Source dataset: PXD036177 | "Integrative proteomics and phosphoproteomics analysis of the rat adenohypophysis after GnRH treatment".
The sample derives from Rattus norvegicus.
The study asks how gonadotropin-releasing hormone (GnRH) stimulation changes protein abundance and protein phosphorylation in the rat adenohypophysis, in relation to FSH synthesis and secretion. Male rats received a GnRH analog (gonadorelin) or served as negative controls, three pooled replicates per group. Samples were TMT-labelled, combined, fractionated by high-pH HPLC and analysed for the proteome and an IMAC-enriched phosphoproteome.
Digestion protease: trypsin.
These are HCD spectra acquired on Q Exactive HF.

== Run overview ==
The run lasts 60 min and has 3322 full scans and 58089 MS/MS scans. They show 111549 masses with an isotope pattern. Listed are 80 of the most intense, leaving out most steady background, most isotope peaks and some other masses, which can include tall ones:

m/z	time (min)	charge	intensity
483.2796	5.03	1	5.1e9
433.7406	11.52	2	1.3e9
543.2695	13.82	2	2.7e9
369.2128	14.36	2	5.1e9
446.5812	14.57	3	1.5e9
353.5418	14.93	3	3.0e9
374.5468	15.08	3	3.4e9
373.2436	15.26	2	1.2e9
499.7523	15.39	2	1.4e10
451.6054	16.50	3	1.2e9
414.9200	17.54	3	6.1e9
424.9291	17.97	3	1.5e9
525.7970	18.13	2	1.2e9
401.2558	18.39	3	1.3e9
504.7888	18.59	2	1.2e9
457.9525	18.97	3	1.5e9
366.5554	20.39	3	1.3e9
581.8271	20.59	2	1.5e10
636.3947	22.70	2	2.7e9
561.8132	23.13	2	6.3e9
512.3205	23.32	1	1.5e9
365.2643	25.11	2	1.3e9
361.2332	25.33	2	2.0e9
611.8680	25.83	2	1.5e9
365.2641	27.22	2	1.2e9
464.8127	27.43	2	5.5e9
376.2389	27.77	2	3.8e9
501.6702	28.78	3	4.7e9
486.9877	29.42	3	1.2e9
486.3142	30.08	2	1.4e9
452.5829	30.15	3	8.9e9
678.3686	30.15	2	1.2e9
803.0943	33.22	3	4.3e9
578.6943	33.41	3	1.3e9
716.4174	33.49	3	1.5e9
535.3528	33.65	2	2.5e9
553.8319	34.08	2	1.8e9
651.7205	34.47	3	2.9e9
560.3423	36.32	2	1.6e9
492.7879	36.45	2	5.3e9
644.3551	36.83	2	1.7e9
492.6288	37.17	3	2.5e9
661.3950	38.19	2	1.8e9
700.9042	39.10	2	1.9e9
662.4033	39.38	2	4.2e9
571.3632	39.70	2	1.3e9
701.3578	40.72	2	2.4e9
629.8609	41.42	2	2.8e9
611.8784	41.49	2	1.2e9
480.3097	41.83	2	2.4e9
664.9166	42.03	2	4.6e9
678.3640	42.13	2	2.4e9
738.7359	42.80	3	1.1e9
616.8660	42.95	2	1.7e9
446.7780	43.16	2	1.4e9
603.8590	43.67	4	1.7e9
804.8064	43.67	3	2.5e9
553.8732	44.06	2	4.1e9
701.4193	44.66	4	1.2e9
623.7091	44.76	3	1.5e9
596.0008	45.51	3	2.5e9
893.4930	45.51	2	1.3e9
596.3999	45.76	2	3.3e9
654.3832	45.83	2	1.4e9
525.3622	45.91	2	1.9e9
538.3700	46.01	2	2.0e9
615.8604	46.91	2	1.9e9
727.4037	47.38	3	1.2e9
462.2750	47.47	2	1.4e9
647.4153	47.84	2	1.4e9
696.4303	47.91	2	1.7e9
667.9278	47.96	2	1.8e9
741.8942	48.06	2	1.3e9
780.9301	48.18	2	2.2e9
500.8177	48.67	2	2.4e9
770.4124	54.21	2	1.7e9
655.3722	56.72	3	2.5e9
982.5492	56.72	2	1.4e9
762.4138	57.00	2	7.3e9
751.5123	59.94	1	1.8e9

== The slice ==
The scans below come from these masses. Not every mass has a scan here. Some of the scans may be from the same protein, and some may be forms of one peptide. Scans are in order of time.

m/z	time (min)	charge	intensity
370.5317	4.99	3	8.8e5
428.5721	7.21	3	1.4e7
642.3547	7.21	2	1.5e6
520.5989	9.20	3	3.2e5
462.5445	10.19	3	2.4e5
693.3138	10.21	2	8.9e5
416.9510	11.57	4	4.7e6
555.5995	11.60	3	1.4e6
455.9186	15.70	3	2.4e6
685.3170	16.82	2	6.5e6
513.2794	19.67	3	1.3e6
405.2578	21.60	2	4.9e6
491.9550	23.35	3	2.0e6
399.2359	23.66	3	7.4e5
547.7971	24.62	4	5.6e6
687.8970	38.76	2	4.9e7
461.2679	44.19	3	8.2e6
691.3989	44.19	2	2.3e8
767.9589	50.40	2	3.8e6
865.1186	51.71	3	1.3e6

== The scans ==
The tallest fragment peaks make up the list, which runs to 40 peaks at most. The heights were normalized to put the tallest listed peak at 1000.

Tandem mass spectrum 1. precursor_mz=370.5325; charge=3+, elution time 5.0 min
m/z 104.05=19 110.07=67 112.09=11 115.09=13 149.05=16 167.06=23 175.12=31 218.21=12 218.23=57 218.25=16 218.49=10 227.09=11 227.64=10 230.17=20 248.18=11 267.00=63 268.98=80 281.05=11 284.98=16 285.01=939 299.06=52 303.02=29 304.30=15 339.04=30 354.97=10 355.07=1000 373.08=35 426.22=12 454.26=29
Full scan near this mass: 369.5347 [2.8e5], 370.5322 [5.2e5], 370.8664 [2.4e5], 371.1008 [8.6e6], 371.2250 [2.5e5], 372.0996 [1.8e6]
Proposed sequence: (tmt)-SHMVHNR - probable
Source protein: 3-hydroxy-3-methylglutaryl-coenzyme A reductase (Hmgcr, P51639)
Peak labels:
m/z 104.05: imm. M
m/z 110.07: imm. H
m/z 112.09: imm. R-NH3
m/z 175.12: y1
m/z 227.64: b2++
m/z 230.17: intact tag
m/z 426.22: y3
m/z 454.26: b2

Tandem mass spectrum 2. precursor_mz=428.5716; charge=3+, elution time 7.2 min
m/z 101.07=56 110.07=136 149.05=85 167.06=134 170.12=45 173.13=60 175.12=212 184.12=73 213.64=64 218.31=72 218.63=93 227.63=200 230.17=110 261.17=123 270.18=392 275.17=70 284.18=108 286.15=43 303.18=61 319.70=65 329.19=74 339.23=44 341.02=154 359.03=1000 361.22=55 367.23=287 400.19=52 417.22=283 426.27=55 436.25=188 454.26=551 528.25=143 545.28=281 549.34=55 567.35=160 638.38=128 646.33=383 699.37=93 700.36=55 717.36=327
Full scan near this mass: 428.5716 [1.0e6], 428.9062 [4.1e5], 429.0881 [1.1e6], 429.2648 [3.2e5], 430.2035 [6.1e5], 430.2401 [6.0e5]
Proposed sequence: (tmt)-HSLATQNQR - confident
Source protein: Integrator complex subunit 14 (Ints14, Q66H58)
Peak labels:
m/z 101.07: imm. Q
m/z 110.07: imm. H
m/z 175.12: y1
m/z 184.12: b1++
m/z 218.63: b2-H2O++
m/z 227.63: b2++
m/z 230.17: intact tag
m/z 275.17: b3-H2O++
m/z 284.18: b3++
m/z 286.15: y2-NH3
m/z 303.18: y2
m/z 319.70: b4++
m/z 339.23: a1
m/z 361.22: b5-H2O++
m/z 367.23: b1
m/z 400.19: y3-NH3
m/z 417.22: y3
m/z 426.27: a2
m/z 436.25: b2-H2O
m/z 454.26: b2
m/z 528.25: y4-NH3
m/z 545.28: y4
m/z 549.34: b3-H2O
m/z 567.35: b3
m/z 638.38: b4
m/z 646.33: y5
m/z 717.36: y6

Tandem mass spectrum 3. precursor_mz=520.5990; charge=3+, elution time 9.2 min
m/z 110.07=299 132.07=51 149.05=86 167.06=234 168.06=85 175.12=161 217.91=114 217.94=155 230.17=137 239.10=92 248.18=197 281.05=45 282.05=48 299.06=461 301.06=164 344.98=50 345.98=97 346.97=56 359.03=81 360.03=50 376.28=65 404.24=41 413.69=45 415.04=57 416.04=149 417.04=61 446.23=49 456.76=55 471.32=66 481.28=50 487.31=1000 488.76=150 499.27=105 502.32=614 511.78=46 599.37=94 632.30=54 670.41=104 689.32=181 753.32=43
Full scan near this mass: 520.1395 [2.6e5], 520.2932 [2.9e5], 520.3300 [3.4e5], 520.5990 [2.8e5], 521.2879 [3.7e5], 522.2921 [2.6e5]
Proposed sequence: (tmt)-LQQAHGGETSM(ox)R - probable
Source protein: Activating molecule in BECN1-regulated autophagy protein 1 (Ambra1, F1LNQ2)
Peak labels:
m/z 110.07: imm. H
m/z 175.12: y1
m/z 230.17: intact tag
m/z 404.24: b5++
m/z 471.32: b2
m/z 499.27: precursor-CH4SO+++
m/z 599.37: b3
m/z 632.30: y6-CH4SO
m/z 670.41: b4
m/z 689.32: y7-CH4SO
m/z 753.32: y7

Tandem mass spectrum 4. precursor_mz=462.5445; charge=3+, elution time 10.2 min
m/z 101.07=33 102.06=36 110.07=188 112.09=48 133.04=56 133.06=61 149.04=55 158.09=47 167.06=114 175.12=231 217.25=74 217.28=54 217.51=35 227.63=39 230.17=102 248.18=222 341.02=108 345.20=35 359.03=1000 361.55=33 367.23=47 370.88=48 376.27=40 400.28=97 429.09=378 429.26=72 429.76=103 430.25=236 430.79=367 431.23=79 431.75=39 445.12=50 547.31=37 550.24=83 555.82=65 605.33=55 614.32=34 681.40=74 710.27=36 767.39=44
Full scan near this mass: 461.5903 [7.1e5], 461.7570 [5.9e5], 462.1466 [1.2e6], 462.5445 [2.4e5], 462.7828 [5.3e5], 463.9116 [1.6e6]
Proposed sequence: (tmt)-VAM(ox)EC(cam)SC(cam)QR - probable
Source protein: Cartilage intermediate layer protein (Cilp, A0ABK0LIQ2)
Peak labels:
m/z 101.07: imm. Q
m/z 102.06: imm. E
m/z 112.09: imm. R-NH3
m/z 133.04: imm. C(cam)
m/z 158.09: y1-NH3
m/z 175.12: y1
m/z 230.17: intact tag
m/z 400.28: b2
m/z 547.31: b3
m/z 550.24: y4
m/z 710.27: y5

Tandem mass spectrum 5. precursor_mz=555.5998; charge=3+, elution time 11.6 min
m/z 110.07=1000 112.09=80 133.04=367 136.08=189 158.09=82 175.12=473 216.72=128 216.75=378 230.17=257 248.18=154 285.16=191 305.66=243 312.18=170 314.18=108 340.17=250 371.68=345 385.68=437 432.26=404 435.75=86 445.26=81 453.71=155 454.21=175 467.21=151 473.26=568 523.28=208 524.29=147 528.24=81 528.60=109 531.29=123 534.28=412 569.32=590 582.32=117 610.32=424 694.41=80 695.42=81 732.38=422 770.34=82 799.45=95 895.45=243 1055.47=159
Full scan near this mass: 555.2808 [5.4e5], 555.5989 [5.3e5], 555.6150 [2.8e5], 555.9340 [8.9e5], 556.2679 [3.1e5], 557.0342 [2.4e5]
Proposed sequence: (tmt)-GGEHC(cam)YYHGSIR - confident
Source protein: ADAM metallopeptidase domain 23 (Adam23, A0A8I6AMQ9)
Peak labels:
m/z 110.07: imm. H
m/z 112.09: imm. R-NH3
m/z 133.04: imm. C(cam)
m/z 136.08: imm. Y
m/z 158.09: y1-NH3
m/z 175.12: y1
m/z 230.17: intact tag
m/z 285.16: y5++
m/z 305.66: b4++
m/z 385.68: b5++
m/z 432.26: y4
m/z 445.26: a3
m/z 467.21: b6++
m/z 473.26: b3
m/z 528.24: y8++
m/z 569.32: y5
m/z 582.32: a4
m/z 610.32: b4
m/z 732.38: y6
m/z 770.34: b5
m/z 895.45: y7
m/z 1055.47: y8

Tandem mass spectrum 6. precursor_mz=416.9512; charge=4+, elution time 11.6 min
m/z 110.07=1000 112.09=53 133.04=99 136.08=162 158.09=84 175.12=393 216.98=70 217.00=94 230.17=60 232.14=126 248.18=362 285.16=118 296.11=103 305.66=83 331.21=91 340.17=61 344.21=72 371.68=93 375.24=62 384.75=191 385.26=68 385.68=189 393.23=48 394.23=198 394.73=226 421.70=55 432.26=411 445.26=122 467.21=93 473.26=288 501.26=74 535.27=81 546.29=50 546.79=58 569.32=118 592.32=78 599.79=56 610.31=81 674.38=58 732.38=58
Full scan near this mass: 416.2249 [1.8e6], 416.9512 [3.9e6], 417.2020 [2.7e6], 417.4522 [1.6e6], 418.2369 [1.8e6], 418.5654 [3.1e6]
The same neutral mass as scan 5, in a different charge state and at about the same time. Recurring here: scan 5's b4++, b5++, b6++, y1, y4, y5, y5++ and y6.
Proposed sequence: (tmt)-GGEHC(cam)YYHGSIR - confident
Source protein: ADAM metallopeptidase domain 23 (Adam23, A0A8I6AMQ9)
Peak labels:
m/z 110.07: imm. H
m/z 112.09: imm. R-NH3
m/z 133.04: imm. C(cam)
m/z 136.08: imm. Y
m/z 158.09: y1-NH3
m/z 175.12: y1
m/z 230.17: intact tag
m/z 285.16: y5++
m/z 305.66: b4++
m/z 344.21: b2
m/z 375.24: y3
m/z 385.68: b5++
m/z 432.26: y4
m/z 445.26: a3
m/z 467.21: b6++
m/z 473.26: b3
m/z 569.32: y5
m/z 610.31: b4
m/z 732.38: y6

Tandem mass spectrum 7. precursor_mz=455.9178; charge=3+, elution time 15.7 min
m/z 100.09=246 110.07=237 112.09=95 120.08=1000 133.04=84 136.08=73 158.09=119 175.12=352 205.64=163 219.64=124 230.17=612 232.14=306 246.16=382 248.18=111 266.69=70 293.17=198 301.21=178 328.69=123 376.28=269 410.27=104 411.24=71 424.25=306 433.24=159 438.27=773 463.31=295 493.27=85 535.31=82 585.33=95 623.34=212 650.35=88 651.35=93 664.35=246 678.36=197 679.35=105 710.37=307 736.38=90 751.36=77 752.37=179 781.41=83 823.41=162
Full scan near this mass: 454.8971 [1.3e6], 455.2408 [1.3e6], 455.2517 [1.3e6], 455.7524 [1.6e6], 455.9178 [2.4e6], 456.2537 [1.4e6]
Proposed sequence: (tmt)-AHFASC(cam)SK(tmt) - confident
Source protein: Zinc finger protein 512B (Zfp512b, A0A8I6AJD9)
Peak labels:
m/z 110.07: imm. H
m/z 120.08: imm. F
m/z 133.04: imm. C(cam)
m/z 219.64: b2++
m/z 230.17: intact tag
m/z 293.17: b3++
m/z 301.21: b1
m/z 328.69: b4++
m/z 376.28: y1
m/z 410.27: a2
m/z 438.27: b2
m/z 463.31: y2
m/z 585.33: b3
m/z 623.34: y3
m/z 710.37: y4
m/z 781.41: y5

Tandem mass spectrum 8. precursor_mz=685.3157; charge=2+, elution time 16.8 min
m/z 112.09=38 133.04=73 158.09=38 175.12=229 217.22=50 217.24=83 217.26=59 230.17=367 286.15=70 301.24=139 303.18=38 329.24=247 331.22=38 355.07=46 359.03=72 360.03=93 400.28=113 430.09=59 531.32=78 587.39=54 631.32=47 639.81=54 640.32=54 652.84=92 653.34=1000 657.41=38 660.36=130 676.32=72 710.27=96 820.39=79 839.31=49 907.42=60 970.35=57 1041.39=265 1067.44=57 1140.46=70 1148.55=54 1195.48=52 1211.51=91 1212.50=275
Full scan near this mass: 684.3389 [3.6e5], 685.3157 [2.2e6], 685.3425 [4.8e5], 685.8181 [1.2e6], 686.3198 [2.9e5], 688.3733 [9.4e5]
Relative to scan 4, this peptide measures about 15.99 Da lighter. Shared peaks include that scan's b2, y1 and y5. Shifted by that mass: that scan's b3 to 531.32.
Proposed sequence: (tmt)-VAMEC(cam)SC(cam)QR - confident
Source protein: Cartilage intermediate layer protein (Cilp, A0ABK0LIQ2)
Peak labels:
m/z 112.09: imm. R-NH3
m/z 133.04: imm. C(cam)
m/z 158.09: y1-NH3
m/z 175.12: y1
m/z 230.17: intact tag
m/z 286.15: y2-NH3
m/z 301.24: a1
m/z 303.18: y2
m/z 329.24: b1
m/z 400.28: b2
m/z 531.32: b3
m/z 660.36: b4
m/z 676.32: precursor-H2O++
m/z 710.27: y5
m/z 820.39: b5
m/z 839.31: y6
m/z 907.42: b6
m/z 970.35: y7
m/z 1041.39: y8
m/z 1067.44: b7

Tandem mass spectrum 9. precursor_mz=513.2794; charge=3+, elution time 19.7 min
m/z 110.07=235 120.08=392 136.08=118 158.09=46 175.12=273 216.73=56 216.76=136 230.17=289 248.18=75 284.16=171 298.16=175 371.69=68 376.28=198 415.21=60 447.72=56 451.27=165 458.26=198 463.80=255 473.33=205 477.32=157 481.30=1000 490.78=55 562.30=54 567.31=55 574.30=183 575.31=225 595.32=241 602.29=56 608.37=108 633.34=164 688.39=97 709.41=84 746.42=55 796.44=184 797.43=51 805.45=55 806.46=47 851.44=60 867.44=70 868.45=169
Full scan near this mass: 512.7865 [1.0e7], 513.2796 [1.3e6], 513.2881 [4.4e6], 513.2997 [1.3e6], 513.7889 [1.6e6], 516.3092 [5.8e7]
Proposed sequence: (tmt)-NNHFSTMTK(tmt) - confident
Source protein: Ubiquitin carboxyl-terminal hydrolase MINDY-1 (Mindy1, Q5BJQ2)
Peak labels:
m/z 110.07: imm. H
m/z 120.08: imm. F
m/z 230.17: intact tag
m/z 298.16: b3++
m/z 371.69: b4++
m/z 376.28: y1
m/z 415.21: b5++
m/z 458.26: b2
m/z 477.32: y2
m/z 567.31: a3
m/z 595.32: b3
m/z 608.37: y3
m/z 709.41: y4
m/z 796.44: y5

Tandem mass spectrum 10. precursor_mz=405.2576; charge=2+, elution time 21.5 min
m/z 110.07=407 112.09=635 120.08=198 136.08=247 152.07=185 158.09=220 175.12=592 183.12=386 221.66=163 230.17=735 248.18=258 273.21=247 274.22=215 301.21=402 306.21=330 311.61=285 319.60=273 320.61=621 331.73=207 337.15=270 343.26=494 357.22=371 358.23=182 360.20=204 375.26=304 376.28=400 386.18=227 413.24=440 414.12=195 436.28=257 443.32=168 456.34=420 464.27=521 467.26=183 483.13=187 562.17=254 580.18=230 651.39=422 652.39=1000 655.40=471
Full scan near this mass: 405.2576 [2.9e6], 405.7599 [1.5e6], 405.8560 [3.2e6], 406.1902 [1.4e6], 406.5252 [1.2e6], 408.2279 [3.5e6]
Proposed sequence: unidentified

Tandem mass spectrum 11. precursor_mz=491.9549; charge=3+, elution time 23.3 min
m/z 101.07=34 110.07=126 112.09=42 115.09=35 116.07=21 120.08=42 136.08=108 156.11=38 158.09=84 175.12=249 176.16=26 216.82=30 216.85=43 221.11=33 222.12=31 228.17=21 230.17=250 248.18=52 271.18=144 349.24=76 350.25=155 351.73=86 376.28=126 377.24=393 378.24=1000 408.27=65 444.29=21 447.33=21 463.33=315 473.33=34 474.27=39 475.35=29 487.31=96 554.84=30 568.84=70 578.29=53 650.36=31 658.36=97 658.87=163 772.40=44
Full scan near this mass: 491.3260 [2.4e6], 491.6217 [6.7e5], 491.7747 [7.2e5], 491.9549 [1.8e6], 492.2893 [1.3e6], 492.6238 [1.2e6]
Proposed sequence: (tmt)-K(tmt)DTGLYYR - confident
Source protein: Cytochrome b5 reductase 4 (Cyb5r4, Q68EJ0)
Peak labels:
m/z 112.09: imm. R-NH3
m/z 136.08: imm. Y
m/z 158.09: y1-NH3
m/z 175.12: y1
m/z 230.17: intact tag
m/z 351.73: b2++
m/z 487.31: b5++
m/z 568.84: b6++
m/z 772.40: y6

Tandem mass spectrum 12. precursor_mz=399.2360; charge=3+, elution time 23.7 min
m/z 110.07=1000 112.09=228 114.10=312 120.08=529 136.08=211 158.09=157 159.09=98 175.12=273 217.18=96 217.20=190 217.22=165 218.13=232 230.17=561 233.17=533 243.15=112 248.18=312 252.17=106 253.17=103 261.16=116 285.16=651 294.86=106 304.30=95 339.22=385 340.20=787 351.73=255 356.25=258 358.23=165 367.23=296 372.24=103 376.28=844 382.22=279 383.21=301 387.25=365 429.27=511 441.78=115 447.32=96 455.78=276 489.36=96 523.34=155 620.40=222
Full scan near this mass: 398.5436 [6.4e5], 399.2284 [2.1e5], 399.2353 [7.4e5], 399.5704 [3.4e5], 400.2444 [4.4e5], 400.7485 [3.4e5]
Proposed sequence: (tmt)-AGSMMLK(tmt) - likely
Source protein: RCG24063 (rCG_24063, A6JST9), if the peptide is right
Peak labels:
m/z 230.17: intact tag
m/z 358.23: b2
m/z 376.28: y1
m/z 489.36: y2
m/z 620.40: y3

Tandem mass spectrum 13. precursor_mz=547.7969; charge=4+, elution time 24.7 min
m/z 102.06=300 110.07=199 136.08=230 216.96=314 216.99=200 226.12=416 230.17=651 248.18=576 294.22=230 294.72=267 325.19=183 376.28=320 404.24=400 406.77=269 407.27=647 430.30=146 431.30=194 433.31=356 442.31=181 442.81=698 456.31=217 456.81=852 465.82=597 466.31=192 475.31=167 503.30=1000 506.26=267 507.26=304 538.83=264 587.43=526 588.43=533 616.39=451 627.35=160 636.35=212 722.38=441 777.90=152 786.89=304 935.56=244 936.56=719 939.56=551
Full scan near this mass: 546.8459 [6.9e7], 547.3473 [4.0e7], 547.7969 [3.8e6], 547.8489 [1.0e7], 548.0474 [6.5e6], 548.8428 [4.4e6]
Proposed sequence: none found

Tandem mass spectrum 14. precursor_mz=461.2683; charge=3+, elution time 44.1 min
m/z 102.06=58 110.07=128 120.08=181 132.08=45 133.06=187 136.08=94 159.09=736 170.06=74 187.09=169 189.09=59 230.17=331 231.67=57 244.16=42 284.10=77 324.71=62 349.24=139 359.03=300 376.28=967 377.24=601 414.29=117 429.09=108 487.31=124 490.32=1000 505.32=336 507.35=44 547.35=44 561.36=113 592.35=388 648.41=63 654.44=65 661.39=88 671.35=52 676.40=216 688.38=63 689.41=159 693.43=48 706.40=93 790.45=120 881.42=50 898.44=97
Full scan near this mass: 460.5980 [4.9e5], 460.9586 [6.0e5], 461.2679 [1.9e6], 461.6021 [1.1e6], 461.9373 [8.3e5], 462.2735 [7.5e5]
Proposed sequence: (tmt)-FIWNSEK(tmt) - confident
Source protein: Sodium/potassium-transporting ATPase subunit beta-1 (Atp1b1, P07340)
Peak labels:
m/z 102.06: imm. E
m/z 120.08: imm. F
m/z 159.09: imm. W
m/z 230.17: intact tag
m/z 244.16: y2-H2O++
m/z 349.24: a1
m/z 376.28: y1
m/z 377.24: b1
m/z 487.31: y2-H2O
m/z 490.32: b2
m/z 505.32: y2
m/z 592.35: y3
m/z 648.41: a3
m/z 676.40: b3
m/z 688.38: y4-H2O
m/z 706.40: y4
m/z 790.45: b4

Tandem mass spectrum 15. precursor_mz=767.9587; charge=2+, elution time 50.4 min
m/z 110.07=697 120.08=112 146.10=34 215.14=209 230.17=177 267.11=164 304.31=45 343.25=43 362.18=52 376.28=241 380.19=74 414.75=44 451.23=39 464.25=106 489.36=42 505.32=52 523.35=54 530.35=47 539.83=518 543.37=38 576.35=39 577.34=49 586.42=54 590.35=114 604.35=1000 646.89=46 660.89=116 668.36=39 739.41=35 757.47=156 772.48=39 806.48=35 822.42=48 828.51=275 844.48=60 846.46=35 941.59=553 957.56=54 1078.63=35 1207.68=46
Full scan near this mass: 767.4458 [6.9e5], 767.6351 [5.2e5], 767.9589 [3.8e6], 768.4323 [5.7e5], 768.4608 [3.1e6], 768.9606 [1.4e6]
Proposed sequence: (tmt)-ITVVDAIHEIPV - confident
Source protein: Insulin-like growth factor binding protein 7 (Igfbp7, F1M9B2)
Peak labels:
m/z 110.07: imm. H
m/z 215.14: y2
m/z 230.17: intact tag
m/z 267.11: internal HE
m/z 343.25: b1
m/z 362.18: internal IHE-H2O
m/z 380.19: internal IHE
m/z 451.23: internal AIHE
m/z 539.83: b8++
m/z 543.37: b3
m/z 604.35: b9++
m/z 660.89: b10++
m/z 757.47: b5
m/z 828.51: b6
m/z 941.59: b7
m/z 1207.68: b9

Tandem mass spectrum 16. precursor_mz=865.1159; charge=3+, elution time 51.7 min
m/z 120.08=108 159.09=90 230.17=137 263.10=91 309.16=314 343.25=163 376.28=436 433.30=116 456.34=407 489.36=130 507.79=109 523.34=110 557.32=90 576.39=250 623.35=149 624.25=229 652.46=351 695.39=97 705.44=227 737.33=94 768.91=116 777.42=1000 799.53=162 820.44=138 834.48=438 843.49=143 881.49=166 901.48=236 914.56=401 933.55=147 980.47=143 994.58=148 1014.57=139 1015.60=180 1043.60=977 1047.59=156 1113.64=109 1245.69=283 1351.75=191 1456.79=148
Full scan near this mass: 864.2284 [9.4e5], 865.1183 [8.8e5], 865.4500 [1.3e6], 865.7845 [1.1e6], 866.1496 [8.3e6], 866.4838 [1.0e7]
Proposed sequence: (tmt)-LWSLNPNTGLWEEEGDFK(tmt) - probable
Source protein: Cartilage intermediate layer protein (Cilp, A0ABK0LIQ2)
Peak labels:
m/z 120.08: imm. F
m/z 159.09: imm. W
m/z 230.17: intact tag
m/z 343.25: b1
m/z 376.28: y1
m/z 523.34: y2
m/z 695.39: y4
m/z 843.49: b5

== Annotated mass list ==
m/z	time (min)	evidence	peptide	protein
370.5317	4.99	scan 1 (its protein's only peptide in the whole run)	(tmt)-SHMVHNR	Hmgcr (rests on one peptide)
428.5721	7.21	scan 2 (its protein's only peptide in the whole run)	(tmt)-HSLATQNQR	Ints14 (rests on one peptide)
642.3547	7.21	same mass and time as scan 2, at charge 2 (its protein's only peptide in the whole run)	(tmt)-HSLATQNQR	Ints14 (rests on one peptide)
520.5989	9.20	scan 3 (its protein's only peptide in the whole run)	(tmt)-LQQAHGGETSM(ox)R	Ambra1 (rests on one peptide)
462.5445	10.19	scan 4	(tmt)-VAM(ox)EC(cam)SC(cam)QR	Cilp
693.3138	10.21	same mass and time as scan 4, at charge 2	(tmt)-VAM(ox)EC(cam)SC(cam)QR	Cilp
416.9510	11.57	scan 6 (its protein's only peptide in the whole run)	(tmt)-GGEHC(cam)YYHGSIR	Adam23 (rests on one peptide)
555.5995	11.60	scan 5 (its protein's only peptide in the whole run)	(tmt)-GGEHC(cam)YYHGSIR	Adam23 (rests on one peptide)
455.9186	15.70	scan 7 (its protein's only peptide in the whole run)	(tmt)-AHFASC(cam)SK(tmt)	Zfp512b (rests on one peptide)
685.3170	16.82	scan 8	(tmt)-VAMEC(cam)SC(cam)QR	Cilp
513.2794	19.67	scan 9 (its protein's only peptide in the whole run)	(tmt)-NNHFSTMTK(tmt)	Mindy1 (rests on one peptide)
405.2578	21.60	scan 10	unlabelled	-
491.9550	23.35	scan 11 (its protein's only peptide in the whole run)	(tmt)-K(tmt)DTGLYYR	Cyb5r4 (rests on one peptide)
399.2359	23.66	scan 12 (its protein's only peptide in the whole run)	(tmt)-AGSMMLK(tmt) (uncertain)	RCG24063 (A6JST9), if the peptide is right (rests on one peptide)
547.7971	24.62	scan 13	unlabelled	-
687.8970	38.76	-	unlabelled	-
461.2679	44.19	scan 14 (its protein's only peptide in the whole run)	(tmt)-FIWNSEK(tmt)	Atp1b1 (rests on one peptide)
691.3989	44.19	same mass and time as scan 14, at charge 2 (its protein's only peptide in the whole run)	(tmt)-FIWNSEK(tmt)	Atp1b1 (rests on one peptide)
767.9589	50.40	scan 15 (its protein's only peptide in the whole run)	(tmt)-ITVVDAIHEIPV	Igfbp7 (rests on one peptide)
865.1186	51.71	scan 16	(tmt)-LWSLNPNTGLWEEEGDFK(tmt)	Cilp

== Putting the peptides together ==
- Scans 4, 8 and 16: 2 peptides of Cartilage intermediate layer protein (Cilp, A0ABK0LIQ2). These scans cover residues 476-484 and 698-715 of its 1184 residues.